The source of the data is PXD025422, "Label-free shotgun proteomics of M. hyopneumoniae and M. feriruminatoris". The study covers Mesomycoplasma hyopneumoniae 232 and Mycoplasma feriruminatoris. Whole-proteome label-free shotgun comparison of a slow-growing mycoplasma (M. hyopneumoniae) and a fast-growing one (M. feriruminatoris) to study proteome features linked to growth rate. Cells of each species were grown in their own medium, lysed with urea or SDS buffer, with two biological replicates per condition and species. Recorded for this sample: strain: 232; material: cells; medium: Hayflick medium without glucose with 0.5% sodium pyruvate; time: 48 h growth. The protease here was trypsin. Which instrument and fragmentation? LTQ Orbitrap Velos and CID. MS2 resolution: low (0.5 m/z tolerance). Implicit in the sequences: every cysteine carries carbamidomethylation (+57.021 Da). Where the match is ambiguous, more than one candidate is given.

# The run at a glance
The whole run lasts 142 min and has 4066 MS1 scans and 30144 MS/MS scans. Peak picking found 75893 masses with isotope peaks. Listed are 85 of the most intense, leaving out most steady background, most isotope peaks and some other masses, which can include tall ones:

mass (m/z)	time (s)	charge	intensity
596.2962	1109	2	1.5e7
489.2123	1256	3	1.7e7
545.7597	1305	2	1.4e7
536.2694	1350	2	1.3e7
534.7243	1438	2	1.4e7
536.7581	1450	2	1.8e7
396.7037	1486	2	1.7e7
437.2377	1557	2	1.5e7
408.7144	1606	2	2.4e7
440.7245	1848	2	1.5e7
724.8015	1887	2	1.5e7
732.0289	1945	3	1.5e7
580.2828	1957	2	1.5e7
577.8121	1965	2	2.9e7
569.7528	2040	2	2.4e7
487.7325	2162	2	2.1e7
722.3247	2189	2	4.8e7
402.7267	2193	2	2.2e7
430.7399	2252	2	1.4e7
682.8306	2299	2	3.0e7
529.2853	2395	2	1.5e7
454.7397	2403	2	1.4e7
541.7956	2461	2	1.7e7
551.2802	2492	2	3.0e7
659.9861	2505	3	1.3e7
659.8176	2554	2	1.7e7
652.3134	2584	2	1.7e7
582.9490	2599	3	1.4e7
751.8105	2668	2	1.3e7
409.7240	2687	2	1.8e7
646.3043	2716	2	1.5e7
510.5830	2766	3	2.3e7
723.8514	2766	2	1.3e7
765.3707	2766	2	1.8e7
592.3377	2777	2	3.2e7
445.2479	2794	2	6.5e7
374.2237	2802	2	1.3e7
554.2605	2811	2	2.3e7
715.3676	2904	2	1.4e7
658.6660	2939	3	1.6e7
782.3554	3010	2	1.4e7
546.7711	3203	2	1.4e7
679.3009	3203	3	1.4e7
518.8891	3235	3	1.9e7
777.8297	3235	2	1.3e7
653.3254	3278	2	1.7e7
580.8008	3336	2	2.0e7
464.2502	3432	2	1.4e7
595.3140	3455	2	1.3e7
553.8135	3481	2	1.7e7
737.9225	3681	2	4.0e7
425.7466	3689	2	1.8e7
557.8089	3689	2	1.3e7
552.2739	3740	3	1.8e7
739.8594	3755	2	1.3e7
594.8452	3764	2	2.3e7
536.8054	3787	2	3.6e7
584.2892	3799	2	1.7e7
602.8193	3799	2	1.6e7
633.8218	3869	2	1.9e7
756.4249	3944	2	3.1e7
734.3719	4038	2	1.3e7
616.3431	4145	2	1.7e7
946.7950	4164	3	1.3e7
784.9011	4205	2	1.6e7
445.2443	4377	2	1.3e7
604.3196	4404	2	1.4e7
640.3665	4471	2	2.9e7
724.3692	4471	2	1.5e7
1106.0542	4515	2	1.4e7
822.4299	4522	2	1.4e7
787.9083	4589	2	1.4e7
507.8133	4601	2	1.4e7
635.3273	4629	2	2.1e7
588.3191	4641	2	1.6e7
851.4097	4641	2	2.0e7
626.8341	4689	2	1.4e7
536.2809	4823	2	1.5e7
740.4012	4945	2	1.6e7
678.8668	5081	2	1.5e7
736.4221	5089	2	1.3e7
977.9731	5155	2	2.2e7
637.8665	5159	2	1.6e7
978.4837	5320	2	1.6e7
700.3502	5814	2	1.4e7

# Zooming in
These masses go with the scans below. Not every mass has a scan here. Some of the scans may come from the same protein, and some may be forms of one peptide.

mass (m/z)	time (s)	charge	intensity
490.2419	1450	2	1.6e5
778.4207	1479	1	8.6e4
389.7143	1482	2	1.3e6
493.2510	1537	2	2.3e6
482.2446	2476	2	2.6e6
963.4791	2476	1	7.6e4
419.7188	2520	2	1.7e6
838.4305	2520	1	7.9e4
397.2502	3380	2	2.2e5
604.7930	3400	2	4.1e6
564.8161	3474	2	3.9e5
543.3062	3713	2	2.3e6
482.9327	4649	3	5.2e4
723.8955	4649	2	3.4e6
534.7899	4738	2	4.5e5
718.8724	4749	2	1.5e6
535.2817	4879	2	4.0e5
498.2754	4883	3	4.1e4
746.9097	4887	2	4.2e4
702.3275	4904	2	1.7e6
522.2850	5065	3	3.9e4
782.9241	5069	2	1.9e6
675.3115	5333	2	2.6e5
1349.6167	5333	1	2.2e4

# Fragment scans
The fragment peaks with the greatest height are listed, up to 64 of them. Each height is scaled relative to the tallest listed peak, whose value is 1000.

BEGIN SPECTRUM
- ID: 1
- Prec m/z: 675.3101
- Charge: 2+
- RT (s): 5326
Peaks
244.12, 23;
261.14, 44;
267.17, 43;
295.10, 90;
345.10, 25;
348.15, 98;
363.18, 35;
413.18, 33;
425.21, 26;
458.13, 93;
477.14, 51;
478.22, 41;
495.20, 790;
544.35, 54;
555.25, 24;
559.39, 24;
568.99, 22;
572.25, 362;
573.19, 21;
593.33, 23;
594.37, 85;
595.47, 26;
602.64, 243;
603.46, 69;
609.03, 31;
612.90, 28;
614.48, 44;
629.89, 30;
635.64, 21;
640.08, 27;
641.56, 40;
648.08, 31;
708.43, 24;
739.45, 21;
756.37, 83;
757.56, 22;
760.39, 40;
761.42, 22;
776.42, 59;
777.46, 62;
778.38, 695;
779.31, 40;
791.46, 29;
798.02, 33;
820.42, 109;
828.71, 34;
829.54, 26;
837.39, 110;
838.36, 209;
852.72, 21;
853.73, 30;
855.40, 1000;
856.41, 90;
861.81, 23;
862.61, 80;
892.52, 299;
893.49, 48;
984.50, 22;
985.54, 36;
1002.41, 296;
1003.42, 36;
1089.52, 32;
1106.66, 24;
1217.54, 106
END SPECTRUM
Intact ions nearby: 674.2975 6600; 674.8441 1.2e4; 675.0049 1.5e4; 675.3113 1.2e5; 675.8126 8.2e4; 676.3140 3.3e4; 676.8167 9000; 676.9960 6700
Leading candidate: FFYNPSVFSQN
Certainty: 0.99
Fragment ions: 261.14 [y2 +QN] | 348.15 [y3 +S] | 495.20 [y4 +F] | 594.37 [y5 +V] | 778.38 [y7 +PS] | 892.52 [y8 +N] | 295.10 [b2 +FF] | 458.13 [b3 +Y] | 572.25 [b4 +N] | 756.37 [b6 +PS] | 855.40 [b7 +V] | 1002.41 [b8 +F] | 1089.52 [b9 +S] | 1217.54 [b10 +Q] | 244.12 [y2-NH3] | 477.14 [y4-H2O] | 760.39 [y7-H2O] | 555.25 [b4-NH3] | 837.39 [b7-H2O] | 838.36 [b7-NH3] | 984.50 [b8-H2O] | 985.54 [b8-NH3] | 267.17 [a2] | 544.35 [a4] | 573.19 [b4 13C] | 595.47 [y5 13C] | 757.56 [b6 13C] | 779.31 [y7 13C] | 856.41 [b7 13C] | 893.49 [y8 13C] | 1003.42 [b8 13C]

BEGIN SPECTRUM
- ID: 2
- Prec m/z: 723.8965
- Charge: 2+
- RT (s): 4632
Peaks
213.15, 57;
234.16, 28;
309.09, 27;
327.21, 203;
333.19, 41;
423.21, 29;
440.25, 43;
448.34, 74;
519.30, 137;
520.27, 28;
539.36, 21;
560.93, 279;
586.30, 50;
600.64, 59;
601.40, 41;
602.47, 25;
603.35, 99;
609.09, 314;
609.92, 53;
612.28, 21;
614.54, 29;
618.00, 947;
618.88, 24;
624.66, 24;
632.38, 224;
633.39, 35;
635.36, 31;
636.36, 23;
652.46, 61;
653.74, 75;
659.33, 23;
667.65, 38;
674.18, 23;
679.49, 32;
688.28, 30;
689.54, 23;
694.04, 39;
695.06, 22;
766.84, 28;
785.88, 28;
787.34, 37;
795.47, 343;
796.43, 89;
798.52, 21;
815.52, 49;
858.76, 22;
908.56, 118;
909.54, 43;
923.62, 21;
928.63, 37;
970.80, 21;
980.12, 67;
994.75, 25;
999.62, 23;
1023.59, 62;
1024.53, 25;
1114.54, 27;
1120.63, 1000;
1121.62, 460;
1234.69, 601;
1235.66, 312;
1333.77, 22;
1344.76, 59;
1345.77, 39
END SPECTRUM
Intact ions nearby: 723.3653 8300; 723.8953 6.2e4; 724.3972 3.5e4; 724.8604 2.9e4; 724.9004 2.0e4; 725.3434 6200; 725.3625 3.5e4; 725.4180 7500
Leading candidate: IVNPDLYIADVSK
Certainty: 0.99
Fragment ions: 234.16 [y2 +SK] | 333.19 [y3 +V] | 448.34 [y4 +D] | 519.30 [y5 +A] | 632.38 [y6 +I] | 795.47 [y7 +Y] | 908.56 [y8 +L] | 1023.59 [y9 +D] | 1120.63 [y10 +P] | 560.93 [y10++] | 1234.69 [y11 +N] | 618.00 [y11++] | 1333.77 [y12 +V] | 213.15 [b2 +IV] | 327.21 [b3 +N] | 539.36 [b5 +PD] | 652.46 [b6 +L] | 815.52 [b7 +Y] | 928.63 [b8 +I] | 999.62 [b9 +A] | 1114.54 [b10 +D] | 609.09 [y11-H2O++] | 635.36 [b6-NH3] | 798.52 [b7-NH3] | 520.27 [y5 13C] | 633.39 [y6 13C] | 796.43 [y7 13C] | 909.54 [y8 13C] | 1024.53 [y9 13C] | 1121.62 [y10 13C] | 1235.66 [y11 13C]

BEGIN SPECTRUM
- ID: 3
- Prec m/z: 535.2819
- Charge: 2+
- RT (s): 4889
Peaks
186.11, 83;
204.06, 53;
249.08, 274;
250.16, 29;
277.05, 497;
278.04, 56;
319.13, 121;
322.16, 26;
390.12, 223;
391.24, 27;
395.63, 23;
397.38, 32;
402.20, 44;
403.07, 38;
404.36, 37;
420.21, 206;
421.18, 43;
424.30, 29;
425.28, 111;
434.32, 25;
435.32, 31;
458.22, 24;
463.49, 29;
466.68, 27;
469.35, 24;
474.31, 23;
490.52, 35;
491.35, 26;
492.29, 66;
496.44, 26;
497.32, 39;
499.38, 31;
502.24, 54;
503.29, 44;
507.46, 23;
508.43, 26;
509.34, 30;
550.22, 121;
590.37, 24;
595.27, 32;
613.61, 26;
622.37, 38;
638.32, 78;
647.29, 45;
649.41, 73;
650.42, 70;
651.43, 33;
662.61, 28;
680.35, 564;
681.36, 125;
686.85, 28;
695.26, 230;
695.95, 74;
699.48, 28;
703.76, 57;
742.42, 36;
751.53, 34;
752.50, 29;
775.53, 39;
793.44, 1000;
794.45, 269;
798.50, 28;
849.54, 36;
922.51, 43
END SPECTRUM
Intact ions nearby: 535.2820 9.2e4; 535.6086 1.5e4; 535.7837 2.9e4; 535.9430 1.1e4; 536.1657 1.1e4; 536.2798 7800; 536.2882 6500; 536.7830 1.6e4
Leading candidate: FELFITN[Deamidated]GK
Certainty: 0.98
Fragment ions: 204.06 [y2 +GK] | 319.13 [y3 +N[Deamidated]] | 420.21 [y4 +T] | 680.35 [y6 +FI] | 793.44 [y7 +L] | 922.51 [y8 +E] | 277.05 [b2 +FE] | 390.12 [b3 +L] | 751.53 [b6 +FIT] | 186.11 [y2-H2O] | 402.20 [y4-H2O] | 249.08 [a2] | 622.37 [a5] | 391.24 [b3 13C] | 421.18 [y4 13C] | 681.36 [y6 13C] | 794.45 [y7 13C]

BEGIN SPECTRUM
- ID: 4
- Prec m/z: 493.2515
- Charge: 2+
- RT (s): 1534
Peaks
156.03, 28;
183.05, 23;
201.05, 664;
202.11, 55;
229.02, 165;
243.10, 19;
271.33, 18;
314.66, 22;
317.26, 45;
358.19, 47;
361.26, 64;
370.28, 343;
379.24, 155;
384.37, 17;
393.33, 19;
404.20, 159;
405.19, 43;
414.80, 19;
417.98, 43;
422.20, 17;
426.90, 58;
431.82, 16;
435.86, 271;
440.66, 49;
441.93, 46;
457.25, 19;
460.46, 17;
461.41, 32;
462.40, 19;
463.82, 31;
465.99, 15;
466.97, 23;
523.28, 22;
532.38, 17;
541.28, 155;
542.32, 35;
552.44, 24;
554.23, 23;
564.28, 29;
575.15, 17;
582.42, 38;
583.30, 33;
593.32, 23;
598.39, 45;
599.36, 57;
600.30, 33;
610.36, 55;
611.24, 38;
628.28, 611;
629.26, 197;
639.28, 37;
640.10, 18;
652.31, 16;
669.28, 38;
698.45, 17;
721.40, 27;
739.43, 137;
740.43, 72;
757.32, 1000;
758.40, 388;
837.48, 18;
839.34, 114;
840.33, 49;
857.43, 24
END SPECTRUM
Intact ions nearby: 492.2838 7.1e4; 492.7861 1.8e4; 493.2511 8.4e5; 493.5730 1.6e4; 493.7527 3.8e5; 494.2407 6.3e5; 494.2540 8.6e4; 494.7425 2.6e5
Leading candidate: DIESHSGLK
Certainty: 0.99
Fragment ions: 317.26 [y3 +GLK] | 404.20 [y4 +S] | 541.28 [y5 +H] | 628.28 [y6 +S] | 314.66 [y6++] | 757.32 [y7 +E] | 379.24 [y7++] | 435.86 [y8++ +I] | 229.02 [b2 +DI] | 358.19 [b3 +E] | 669.28 [b6 +SHS] | 839.34 [b8 +GL] | 523.28 [y5-H2O] | 610.36 [y6-H2O] | 739.43 [y7-H2O] | 370.28 [y7-H2O++] | 564.28 [b5-H2O] | 201.05 [a2] | 554.23 [a5] | 405.19 [y4 13C] | 542.32 [y5 13C] | 629.26 [y6 13C] | 740.43 [y7-H2O 13C] | 758.40 [y7 13C] | 840.33 [b8 13C]

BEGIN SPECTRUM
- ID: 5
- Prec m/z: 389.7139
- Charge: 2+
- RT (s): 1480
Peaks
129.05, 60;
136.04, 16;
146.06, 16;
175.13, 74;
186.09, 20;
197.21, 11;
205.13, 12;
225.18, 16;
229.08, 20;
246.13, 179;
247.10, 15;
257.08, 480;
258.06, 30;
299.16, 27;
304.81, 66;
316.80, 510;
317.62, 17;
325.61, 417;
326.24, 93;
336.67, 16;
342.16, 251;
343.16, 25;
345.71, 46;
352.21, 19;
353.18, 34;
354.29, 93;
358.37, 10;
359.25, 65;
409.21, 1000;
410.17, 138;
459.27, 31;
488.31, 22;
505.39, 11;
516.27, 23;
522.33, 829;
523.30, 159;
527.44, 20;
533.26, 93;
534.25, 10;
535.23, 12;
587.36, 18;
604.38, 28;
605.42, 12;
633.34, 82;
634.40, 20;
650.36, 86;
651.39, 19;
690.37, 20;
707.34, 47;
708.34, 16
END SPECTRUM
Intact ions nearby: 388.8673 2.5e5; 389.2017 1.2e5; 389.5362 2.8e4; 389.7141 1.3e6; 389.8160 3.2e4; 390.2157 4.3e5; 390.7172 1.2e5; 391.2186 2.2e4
Leading candidate: AGQIYAR
Certainty: 0.99
Fragment ions: 175.13 [y1 +R] | 246.13 [y2 +A] | 409.21 [y3 +Y] | 522.33 [y4 +I] | 650.36 [y5 +Q] | 325.61 [y5++] | 707.34 [y6 +G] | 354.29 [y6++] | 129.05 [b2 +AG] | 257.08 [b3 +Q] | 533.26 [b5 +IY] | 604.38 [b6 +A] | 633.34 [y5-NH3] | 353.18 [b4-NH3] | 516.27 [b5-NH3] | 342.16 [a4] | 410.17 [y3 13C] | 523.30 [y4 13C] | 534.25 [b5 13C] | 605.42 [b6 13C] | 634.40 [y5-NH3 13C] | 651.39 [y5 13C] | 708.34 [y6 13C]

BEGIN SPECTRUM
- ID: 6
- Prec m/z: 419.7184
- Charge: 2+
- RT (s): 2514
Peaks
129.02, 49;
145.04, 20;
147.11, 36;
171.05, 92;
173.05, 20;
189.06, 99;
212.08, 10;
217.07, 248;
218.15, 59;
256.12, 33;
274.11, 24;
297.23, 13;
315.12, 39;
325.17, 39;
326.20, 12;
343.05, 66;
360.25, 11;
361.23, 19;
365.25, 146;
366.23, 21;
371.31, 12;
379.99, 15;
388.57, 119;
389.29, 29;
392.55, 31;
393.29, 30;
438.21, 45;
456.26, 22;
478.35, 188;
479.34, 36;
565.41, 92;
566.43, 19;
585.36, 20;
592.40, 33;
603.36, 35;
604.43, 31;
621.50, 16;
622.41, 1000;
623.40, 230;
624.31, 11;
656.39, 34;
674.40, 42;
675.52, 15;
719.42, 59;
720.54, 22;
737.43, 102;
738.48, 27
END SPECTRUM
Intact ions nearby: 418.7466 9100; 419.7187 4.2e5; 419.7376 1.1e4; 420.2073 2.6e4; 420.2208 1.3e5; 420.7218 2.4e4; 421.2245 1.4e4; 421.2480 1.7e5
Leading candidate: TDGSIFAK
Certainty: 0.99
Fragment ions: 147.11 [y1 +K] | 218.15 [y2 +A] | 365.25 [y3 +F] | 478.35 [y4 +I] | 565.41 [y5 +S] | 622.41 [y6 +G] | 737.43 [y7 +D] | 217.07 [b2 +TD] | 274.11 [b3 +G] | 719.42 [y7-H2O] | 256.12 [b3-H2O] | 456.26 [b5-H2O] | 603.36 [b6-H2O] | 674.40 [b7-H2O] | 189.06 [a2] | 366.23 [y3 13C] | 479.34 [y4 13C] | 566.43 [y5 13C] | 623.40 [y6 13C] | 675.52 [b7-H2O 13C] | 720.54 [y7-H2O 13C] | 738.48 [y7 13C]

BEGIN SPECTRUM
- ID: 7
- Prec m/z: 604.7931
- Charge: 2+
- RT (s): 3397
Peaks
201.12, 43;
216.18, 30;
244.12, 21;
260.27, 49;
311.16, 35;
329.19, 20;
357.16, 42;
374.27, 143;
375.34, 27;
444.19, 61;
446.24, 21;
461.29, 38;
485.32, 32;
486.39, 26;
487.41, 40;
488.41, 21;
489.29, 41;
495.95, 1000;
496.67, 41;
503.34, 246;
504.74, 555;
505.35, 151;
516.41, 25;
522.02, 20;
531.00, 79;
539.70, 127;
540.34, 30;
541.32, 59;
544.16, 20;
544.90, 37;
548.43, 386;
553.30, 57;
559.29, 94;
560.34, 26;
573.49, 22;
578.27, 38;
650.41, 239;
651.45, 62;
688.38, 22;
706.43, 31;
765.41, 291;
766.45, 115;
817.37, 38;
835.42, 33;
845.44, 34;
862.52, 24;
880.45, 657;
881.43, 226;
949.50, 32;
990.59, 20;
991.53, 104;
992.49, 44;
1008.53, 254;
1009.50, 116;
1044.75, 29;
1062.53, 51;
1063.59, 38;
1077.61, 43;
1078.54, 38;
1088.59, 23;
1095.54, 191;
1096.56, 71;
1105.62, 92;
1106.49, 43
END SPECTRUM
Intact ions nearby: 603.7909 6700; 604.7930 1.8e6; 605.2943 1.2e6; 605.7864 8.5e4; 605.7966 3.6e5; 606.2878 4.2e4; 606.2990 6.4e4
Leading candidate: LSQDDFENIK
Certainty: 0.99
Fragment ions: 260.27 [y2 +IK] | 374.27 [y3 +N] | 503.34 [y4 +E] | 650.41 [y5 +F] | 765.41 [y6 +D] | 880.45 [y7 +D] | 1008.53 [y8 +Q] | 504.74 [y8++] | 1095.54 [y9 +S] | 548.43 [y9++] | 201.12 [b2 +LS] | 329.19 [b3 +Q] | 444.19 [b4 +D] | 559.29 [b5 +D] | 706.43 [b6 +F] | 835.42 [b7 +E] | 949.50 [b8 +N] | 1062.53 [b9 +I] | 485.32 [y4-H2O] | 862.52 [y7-H2O] | 990.59 [y8-H2O] | 991.53 [y8-NH3] | 495.95 [y8-H2O++] | 1077.61 [y9-H2O] | 311.16 [b3-H2O] | 541.32 [b5-H2O] | 688.38 [b6-H2O] | 817.37 [b7-H2O] | 375.34 [y3 13C] | 560.34 [b5 13C] | 651.45 [y5 13C] | 766.45 [y6 13C] | 881.43 [y7 13C] | 992.49 [y8-NH3 13C] | 1009.50 [y8 13C] | 1063.59 [b9 13C] | 1096.56 [y9 13C]

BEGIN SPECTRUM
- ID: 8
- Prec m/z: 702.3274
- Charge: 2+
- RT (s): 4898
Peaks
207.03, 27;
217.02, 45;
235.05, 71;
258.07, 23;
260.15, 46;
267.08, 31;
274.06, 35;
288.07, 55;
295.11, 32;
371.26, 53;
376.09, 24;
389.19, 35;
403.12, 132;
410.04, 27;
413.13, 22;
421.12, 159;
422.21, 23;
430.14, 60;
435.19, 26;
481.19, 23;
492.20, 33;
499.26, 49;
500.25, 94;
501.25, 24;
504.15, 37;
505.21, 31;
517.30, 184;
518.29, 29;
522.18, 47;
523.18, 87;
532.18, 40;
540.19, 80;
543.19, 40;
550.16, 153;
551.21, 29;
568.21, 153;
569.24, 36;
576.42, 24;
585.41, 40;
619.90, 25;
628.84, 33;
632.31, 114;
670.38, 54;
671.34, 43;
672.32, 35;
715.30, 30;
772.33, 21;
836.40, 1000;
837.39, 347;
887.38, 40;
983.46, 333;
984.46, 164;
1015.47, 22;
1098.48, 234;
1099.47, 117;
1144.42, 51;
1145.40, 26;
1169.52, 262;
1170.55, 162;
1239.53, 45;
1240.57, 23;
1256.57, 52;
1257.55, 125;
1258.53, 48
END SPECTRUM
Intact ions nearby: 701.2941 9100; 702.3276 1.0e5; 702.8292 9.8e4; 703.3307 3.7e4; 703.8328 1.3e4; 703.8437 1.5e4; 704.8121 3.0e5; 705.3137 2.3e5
Leading candidate: FSADFFGDQEIK
Certainty: 0.99
Fragment ions: 260.15 [y2 +IK] | 389.19 [y3 +E] | 517.30 [y4 +Q] | 632.31 [y5 +D] | 836.40 [y7 +FG] | 983.46 [y8 +F] | 492.20 [y8++] | 1098.48 [y9 +D] | 1169.52 [y10 +A] | 585.41 [y10++] | 1256.57 [y11 +S] | 628.84 [y11++] | 235.05 [b2 +FS] | 421.12 [b4 +AD] | 568.21 [b5 +F] | 715.30 [b6 +F] | 772.33 [b7 +G] | 887.38 [b8 +D] | 1015.47 [b9 +Q] | 1144.42 [b10 +E] | 1257.55 [b11 +I] | 371.26 [y3-H2O] | 499.26 [y4-H2O] | 500.25 [y4-NH3] | 217.02 [b2-H2O] | 288.07 [b3-H2O] | 403.12 [b4-H2O] | 550.16 [b5-H2O] | 207.03 [a2] | 540.19 [a5] | 422.21 [b4 13C] | 501.25 [y4-NH3 13C] | 518.29 [y4 13C] | 569.24 [b5 13C] | 837.39 [y7 13C] | 984.46 [y8 13C] | 1099.47 [y9 13C] | 1145.40 [b10 13C] | 1170.55 [y10 13C] | 1258.53 [b11 13C]

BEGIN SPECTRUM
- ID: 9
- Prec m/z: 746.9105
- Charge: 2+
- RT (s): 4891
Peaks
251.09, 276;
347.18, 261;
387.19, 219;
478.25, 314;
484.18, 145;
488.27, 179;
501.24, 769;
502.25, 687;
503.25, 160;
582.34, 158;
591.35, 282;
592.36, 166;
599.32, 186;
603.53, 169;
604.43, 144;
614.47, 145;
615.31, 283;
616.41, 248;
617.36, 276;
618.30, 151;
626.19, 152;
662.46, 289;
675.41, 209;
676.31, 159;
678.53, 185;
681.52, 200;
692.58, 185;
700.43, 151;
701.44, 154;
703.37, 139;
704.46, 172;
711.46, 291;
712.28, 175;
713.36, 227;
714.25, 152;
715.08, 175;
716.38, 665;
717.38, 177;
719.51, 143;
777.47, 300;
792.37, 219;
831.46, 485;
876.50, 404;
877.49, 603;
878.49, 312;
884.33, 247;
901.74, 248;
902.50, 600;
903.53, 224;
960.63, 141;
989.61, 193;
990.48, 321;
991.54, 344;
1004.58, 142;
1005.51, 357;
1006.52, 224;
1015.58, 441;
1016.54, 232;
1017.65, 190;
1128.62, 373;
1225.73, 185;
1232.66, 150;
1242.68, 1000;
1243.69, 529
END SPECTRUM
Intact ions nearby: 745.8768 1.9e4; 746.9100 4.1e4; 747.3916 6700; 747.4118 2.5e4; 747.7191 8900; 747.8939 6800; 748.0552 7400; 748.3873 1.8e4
Leading candidate: HLNLLADVENLNK
Certainty: 0.99
Fragment ions: 488.27 [y4] | 617.36 [y5 +E] | 716.38 [y6 +V] | 831.46 [y7 +D] | 902.50 [y8 +A] | 1015.58 [y9 +L] | 1128.62 [y10 +L] | 1242.68 [y11 +N] | 678.53 [y12++ +L] | 251.09 [b2 +HL] | 478.25 [b4 +NL] | 591.35 [b5 +L] | 662.46 [b6 +A] | 777.47 [b7 +D] | 876.50 [b8 +V] | 1005.51 [b9 +E] | 1232.66 [b11 +NL] | 599.32 [y5-H2O] | 347.18 [b3-H2O] | 717.38 [y6 13C] | 903.53 [y8 13C] | 1006.52 [b9 13C] | 1016.54 [y9 13C] | 1243.69 [y11 13C]

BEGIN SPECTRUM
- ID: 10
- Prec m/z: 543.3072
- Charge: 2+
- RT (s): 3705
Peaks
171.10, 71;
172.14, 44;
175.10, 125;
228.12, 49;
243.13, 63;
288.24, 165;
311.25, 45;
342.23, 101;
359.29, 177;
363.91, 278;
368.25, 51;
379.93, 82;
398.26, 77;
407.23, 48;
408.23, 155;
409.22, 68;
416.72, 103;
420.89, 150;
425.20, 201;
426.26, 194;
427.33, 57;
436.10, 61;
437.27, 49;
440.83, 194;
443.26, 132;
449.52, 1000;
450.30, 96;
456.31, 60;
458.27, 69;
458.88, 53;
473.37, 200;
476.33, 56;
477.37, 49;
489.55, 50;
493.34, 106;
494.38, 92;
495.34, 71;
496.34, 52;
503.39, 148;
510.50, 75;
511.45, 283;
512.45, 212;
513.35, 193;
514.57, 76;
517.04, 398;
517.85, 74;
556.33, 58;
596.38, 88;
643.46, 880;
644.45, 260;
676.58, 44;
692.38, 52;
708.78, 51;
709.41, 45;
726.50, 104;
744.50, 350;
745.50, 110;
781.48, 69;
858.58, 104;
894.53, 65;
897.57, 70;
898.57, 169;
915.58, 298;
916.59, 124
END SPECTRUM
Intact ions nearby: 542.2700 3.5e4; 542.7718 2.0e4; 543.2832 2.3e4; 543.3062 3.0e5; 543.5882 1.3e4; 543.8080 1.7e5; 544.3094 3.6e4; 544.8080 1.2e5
Leading candidate: GLGNTLGNALR
Certainty: 0.99
Fragment ions: 175.10 [y1 +R] | 288.24 [y2 +L] | 359.29 [y3 +A] | 473.37 [y4 +N] | 643.46 [y6 +LG] | 744.50 [y7 +T] | 858.58 [y8 +N] | 915.58 [y9 +G] | 458.27 [y9++] | 171.10 [b2 +GL] | 228.12 [b3 +G] | 342.23 [b4 +N] | 443.26 [b5 +T] | 556.33 [b6 +L] | 456.31 [y4-NH3] | 726.50 [y7-H2O] | 897.57 [y9-H2O] | 898.57 [y9-NH3] | 449.52 [y9-H2O++] | 425.20 [b5-H2O] | 596.38 [b7-NH3] | 709.41 [b8-H2O] | 781.48 [b9-NH3] | 894.53 [b10-NH3] | 644.45 [y6 13C] | 745.50 [y7 13C] | 916.59 [y9 13C]

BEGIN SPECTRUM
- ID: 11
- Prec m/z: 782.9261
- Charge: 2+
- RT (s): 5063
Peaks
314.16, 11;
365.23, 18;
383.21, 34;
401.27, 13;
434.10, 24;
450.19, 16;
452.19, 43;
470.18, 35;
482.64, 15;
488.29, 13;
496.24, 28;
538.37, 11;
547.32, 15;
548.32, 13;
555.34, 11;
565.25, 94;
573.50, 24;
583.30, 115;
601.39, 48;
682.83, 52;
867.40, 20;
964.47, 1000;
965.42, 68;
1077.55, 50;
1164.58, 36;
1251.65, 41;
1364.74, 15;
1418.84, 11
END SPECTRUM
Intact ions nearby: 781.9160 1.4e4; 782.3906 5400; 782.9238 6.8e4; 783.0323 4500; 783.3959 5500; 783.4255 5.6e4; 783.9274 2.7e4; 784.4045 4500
Leading candidate: TVLSSIPSCAVFGVK
Certainty: 0.99
Fragment ions: 450.19 [y4] | 434.10 [y8++] | 964.47 [y9 +P] | 1077.55 [y10 +I] | 1164.58 [y11 +S] | 1251.65 [y12 +S] | 682.83 [y13++ +L] | 314.16 [b3 +TVL] | 488.29 [b5 +SS] | 601.39 [b6 +I] | 383.21 [b4-H2O] | 470.18 [b5-H2O] | 583.30 [b6-H2O] | 965.42 [y9 13C]

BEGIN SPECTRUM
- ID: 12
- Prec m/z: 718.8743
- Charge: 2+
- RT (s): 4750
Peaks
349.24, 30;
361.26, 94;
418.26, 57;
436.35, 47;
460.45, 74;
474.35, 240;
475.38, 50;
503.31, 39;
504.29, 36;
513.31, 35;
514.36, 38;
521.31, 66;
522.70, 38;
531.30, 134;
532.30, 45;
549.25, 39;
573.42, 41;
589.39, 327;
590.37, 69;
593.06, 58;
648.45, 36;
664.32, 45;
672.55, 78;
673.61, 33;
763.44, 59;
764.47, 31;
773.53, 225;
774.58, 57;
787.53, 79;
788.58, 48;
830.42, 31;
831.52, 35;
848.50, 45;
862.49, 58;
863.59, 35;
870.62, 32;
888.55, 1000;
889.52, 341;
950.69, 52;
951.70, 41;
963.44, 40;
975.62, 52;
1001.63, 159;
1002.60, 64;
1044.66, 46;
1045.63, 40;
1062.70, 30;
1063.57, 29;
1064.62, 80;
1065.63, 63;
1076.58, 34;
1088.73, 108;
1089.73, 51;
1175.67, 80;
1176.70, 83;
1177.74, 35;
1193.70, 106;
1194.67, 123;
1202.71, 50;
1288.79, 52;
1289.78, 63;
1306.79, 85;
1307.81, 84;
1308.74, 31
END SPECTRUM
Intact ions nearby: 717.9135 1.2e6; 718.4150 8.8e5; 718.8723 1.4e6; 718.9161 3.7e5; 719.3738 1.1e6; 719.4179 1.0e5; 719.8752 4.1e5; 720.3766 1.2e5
Leading candidate: FSNSIDALDLSVR
Certainty: 0.99
Fragment ions: 361.26 [y3 +SVR] | 474.35 [y4 +L] | 589.39 [y5 +D] | 773.53 [y7 +AL] | 888.55 [y8 +D] | 1001.63 [y9 +I] | 1088.73 [y10 +S] | 1202.71 [y11 +N] | 1289.78 [y12 +S] | 349.24 [b3 +FSN] | 549.25 [b5 +SI] | 664.32 [b6 +D] | 848.50 [b8 +AL] | 963.44 [b9 +D] | 1076.58 [b10 +L] | 870.62 [y8-H2O] | 418.26 [b4-H2O] | 531.30 [b5-H2O] | 830.42 [b8-H2O] | 831.52 [b8-NH3] | 521.31 [a5] | 475.38 [y4 13C] | 590.37 [y5 13C] | 774.58 [y7 13C] | 889.52 [y8 13C] | 1002.60 [y9 13C] | 1089.73 [y10 13C]

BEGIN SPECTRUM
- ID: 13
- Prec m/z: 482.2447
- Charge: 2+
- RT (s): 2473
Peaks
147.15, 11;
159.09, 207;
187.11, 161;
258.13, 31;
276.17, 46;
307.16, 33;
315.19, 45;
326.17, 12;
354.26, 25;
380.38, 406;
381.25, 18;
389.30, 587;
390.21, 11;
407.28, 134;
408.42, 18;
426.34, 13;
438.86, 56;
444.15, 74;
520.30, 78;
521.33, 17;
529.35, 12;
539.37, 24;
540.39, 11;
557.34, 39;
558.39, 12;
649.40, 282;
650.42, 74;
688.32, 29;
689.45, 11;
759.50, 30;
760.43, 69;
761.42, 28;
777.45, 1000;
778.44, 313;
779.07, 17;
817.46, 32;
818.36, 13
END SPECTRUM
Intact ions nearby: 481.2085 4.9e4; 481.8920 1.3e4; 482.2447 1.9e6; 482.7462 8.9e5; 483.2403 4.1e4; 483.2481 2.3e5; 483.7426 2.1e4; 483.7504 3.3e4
Leading candidate: SVQEIMEK
Certainty: 0.99
Fragment ions: 147.15 [y1 +K] | 276.17 [y2 +E] | 407.28 [y3 +M] | 520.30 [y4 +I] | 649.40 [y5 +E] | 777.45 [y6 +Q] | 389.30 [y6++] | 438.86 [y7++ +V] | 187.11 [b2 +SV] | 315.19 [b3 +Q] | 444.15 [b4 +E] | 557.34 [b5 +I] | 688.32 [b6 +M] | 817.46 [b7 +E] | 258.13 [y2-H2O] | 759.50 [y6-H2O] | 760.43 [y6-NH3] | 380.38 [y6-H2O++] | 539.37 [b5-H2O] | 159.09 [a2] | 408.42 [y3 13C] | 521.33 [y4 13C] | 558.39 [b5 13C] | 650.42 [y5 13C] | 689.45 [b6 13C] | 761.42 [y6-NH3 13C] | 778.44 [y6 13C] | 818.36 [b7 13C]

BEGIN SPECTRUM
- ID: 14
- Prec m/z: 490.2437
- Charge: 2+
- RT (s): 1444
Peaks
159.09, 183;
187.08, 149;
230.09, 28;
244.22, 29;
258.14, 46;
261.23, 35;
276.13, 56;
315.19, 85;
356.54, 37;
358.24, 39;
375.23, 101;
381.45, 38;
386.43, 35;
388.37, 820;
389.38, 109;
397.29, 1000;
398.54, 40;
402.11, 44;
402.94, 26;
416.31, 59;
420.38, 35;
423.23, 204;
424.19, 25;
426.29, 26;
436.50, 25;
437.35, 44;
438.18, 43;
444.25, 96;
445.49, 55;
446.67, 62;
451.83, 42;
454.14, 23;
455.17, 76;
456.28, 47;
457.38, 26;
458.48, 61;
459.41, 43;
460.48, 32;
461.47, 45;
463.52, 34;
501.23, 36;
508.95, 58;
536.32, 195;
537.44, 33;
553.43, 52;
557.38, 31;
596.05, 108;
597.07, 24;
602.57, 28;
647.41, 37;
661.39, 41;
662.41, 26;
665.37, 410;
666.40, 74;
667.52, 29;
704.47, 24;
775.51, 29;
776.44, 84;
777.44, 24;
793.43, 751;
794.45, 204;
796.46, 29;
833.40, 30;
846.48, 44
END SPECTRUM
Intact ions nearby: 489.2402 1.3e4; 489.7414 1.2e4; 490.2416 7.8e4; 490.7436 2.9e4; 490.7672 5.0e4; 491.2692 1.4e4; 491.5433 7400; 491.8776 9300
Compared with scan 13, this peptide measures about 16.00 Da heavier. Recurring here: that scan's b2, b3, b4, b5 and y2. Moved by the same mass: scan 13's b6 to 704.47, b7 to 833.40, y3 to 423.23, y4 to 536.32, y5 to 665.37.
Leading candidate: SVQEIM[Oxidation]EK
Certainty: 0.99
Fragment ions: 276.13 [y2 +EK] | 423.23 [y3 +M[Oxidation]] | 536.32 [y4 +I] | 665.37 [y5 +E] | 793.43 [y6 +Q] | 397.29 [y6++] | 187.08 [b2 +SV] | 315.19 [b3 +Q] | 444.25 [b4 +E] | 557.38 [b5 +I] | 704.47 [b6 +M[Oxidation]] | 833.40 [b7 +E] | 258.14 [y2-H2O] | 647.41 [y5-H2O] | 776.44 [y6-NH3] | 388.37 [y6-H2O++] | 426.29 [b4-H2O] | 159.09 [a2] | 424.19 [y3 13C] | 537.44 [y4 13C] | 666.40 [y5 13C] | 777.44 [y6-NH3 13C] | 794.45 [y6 13C]

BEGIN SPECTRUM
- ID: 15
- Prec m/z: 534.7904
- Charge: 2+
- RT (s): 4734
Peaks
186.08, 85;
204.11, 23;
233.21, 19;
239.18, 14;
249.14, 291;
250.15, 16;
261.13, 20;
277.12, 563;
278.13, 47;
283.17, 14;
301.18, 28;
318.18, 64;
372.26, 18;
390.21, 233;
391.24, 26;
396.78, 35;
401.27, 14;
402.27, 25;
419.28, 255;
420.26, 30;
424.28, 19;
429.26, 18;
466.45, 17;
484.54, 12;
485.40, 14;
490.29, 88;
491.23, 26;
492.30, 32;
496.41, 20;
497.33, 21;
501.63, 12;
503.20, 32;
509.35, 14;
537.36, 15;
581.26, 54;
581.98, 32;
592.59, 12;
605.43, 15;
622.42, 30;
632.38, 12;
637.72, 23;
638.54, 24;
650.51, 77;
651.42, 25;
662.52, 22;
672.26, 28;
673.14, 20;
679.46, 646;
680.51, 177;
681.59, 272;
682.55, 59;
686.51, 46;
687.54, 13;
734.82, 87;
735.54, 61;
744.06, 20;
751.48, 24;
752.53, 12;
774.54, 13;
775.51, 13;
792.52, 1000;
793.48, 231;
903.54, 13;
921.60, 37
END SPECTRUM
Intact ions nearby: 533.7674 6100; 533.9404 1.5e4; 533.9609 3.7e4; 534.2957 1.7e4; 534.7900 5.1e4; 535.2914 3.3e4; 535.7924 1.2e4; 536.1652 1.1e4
Relative to scan 3, the neutral mass is about 0.98 Da lighter. Recurring here: scan 3's b2, b3, b6 and y2.
Leading candidate: FELFITNGK
Certainty: 0.99
Fragment ions: 204.11 [y2 +GK] | 318.18 [y3 +N] | 419.28 [y4 +T] | 679.46 [y6 +FI] | 792.52 [y7 +L] | 396.78 [y7++] | 921.60 [y8 +E] | 277.12 [b2 +FE] | 390.21 [b3 +L] | 650.51 [b5 +FI] | 751.48 [b6 +T] | 186.08 [y2-H2O] | 301.18 [y3-NH3] | 402.27 [y4-NH3] | 249.14 [a2] | 622.42 [a5] | 391.24 [b3 13C] | 420.26 [y4 13C] | 651.42 [b5 13C] | 680.51 [y6 13C] | 752.53 [b6 13C] | 793.48 [y7 13C]

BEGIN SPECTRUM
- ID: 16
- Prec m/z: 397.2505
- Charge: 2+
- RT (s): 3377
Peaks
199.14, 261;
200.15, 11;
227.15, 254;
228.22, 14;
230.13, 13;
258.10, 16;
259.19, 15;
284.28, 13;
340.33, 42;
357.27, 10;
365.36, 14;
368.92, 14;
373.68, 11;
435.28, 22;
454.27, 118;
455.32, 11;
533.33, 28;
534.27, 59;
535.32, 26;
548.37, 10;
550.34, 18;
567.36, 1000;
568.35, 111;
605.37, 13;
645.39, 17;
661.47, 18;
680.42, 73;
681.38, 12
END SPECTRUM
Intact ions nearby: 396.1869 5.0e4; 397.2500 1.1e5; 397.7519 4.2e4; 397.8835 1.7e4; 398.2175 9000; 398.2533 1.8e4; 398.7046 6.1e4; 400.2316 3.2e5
Leading candidate: ILIAHLN
Certainty: 0.99
Fragment ions: 454.27 [y4] | 567.36 [y5 +I] | 680.42 [y6 +L] | 227.15 [b2 +IL] | 340.33 [b3 +I] | 199.14 [a2] | 455.32 [y4 13C] | 568.35 [y5 13C] | 681.38 [y6 13C]

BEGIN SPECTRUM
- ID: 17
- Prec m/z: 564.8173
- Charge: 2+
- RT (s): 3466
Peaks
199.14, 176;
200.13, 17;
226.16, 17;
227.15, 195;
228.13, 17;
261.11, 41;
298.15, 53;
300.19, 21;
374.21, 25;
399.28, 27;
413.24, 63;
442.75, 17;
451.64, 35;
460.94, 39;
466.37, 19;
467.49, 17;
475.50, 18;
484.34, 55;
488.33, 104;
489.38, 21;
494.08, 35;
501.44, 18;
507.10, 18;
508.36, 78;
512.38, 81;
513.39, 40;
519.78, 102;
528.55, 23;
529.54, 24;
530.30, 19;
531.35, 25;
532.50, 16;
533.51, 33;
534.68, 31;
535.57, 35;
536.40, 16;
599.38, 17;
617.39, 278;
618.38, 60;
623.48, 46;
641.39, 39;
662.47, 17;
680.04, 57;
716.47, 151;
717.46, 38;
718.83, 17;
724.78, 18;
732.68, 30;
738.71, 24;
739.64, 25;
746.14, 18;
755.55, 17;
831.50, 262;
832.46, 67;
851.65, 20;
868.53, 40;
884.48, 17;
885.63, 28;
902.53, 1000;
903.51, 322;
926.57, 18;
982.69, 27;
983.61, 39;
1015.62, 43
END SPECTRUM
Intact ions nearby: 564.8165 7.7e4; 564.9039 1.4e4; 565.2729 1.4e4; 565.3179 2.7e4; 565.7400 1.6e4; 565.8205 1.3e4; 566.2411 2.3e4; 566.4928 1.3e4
Against scan 9, this peptide measures about 364.19 Da lighter. Shared peaks include scan 9's y4, y5, y6, y7, y8 and y9. Shifted by that mass: that scan's b5 to 227.15 (b2 here), b6 to 298.15 (b3 here), b7 to 413.24 (b4 here), b8 to 512.38 (b5 here), b9 to 641.39 (b6 here).
Leading candidate: LLADVENLNK
Certainty: 0.99
Fragment ions: 261.11 [y2 +NK] | 374.21 [y3 +L] | 488.33 [y4 +N] | 617.39 [y5 +E] | 716.47 [y6 +V] | 831.50 [y7 +D] | 902.53 [y8 +A] | 1015.62 [y9 +L] | 508.36 [y9++] | 227.15 [b2 +LL] | 298.15 [b3 +A] | 413.24 [b4 +D] | 512.38 [b5 +V] | 641.39 [b6 +E] | 868.53 [b8 +NL] | 982.69 [b9 +N] | 623.48 [b6-H2O] | 199.14 [a2] | 484.34 [a5] | 489.38 [y4 13C] | 618.38 [y5 13C] | 717.46 [y6 13C] | 832.46 [y7 13C] | 903.51 [y8 13C]

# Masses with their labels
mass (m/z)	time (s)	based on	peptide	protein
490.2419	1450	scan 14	SVQEIM[Oxidation]EK	rpoA
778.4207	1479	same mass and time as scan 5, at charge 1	AGQIYAR	rpoA
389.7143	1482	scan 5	AGQIYAR	rpoA
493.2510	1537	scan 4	DIESHSGLK	rpoA
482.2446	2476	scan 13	SVQEIMEK	rpoA
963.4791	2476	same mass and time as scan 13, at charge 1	SVQEIMEK	rpoA
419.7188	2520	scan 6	TDGSIFAK	rpoA
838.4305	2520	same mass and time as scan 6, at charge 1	TDGSIFAK	rpoA
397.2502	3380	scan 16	ILIAHLN	rpoA
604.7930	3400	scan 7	LSQDDFENIK	rpoA
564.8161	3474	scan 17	LLADVENLNK	rpoA
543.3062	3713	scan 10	GLGNTLGNALR	rpoA
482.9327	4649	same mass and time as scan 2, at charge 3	IVNPDLYIADVSK	rpoA
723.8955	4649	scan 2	IVNPDLYIADVSK	rpoA
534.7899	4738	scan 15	FELFITNGK	rpoA
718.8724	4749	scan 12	FSNSIDALDLSVR	rpoA
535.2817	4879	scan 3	FELFITN[Deamidated]GK	rpoA
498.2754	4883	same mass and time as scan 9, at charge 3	HLNLLADVENLNK	rpoA
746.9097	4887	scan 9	HLNLLADVENLNK	rpoA
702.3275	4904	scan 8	FSADFFGDQEIK	rpoA
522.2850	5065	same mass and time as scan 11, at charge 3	TVLSSIPSCAVFGVK	rpoA
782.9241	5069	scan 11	TVLSSIPSCAVFGVK	rpoA
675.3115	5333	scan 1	FFYNPSVFSQN	rpoA
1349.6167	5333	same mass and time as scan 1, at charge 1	FFYNPSVFSQN	rpoA

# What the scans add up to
- Scans 1, 2, 3, 4, 5, 6, 7, 8, 9, 10, 11, 12, 13, 14, 15, 16 and 17: 15 peptides of DNA-directed RNA polymerase subunit alpha (rpoA, Q601I9, Mesomycoplasma hyopneumoniae). These scans cover residues 32-42, 44-58, 88-98, 110-138, 144-152, 216-223, 232-260, 267-279, 298-307 and 313-320 of its 332 residues.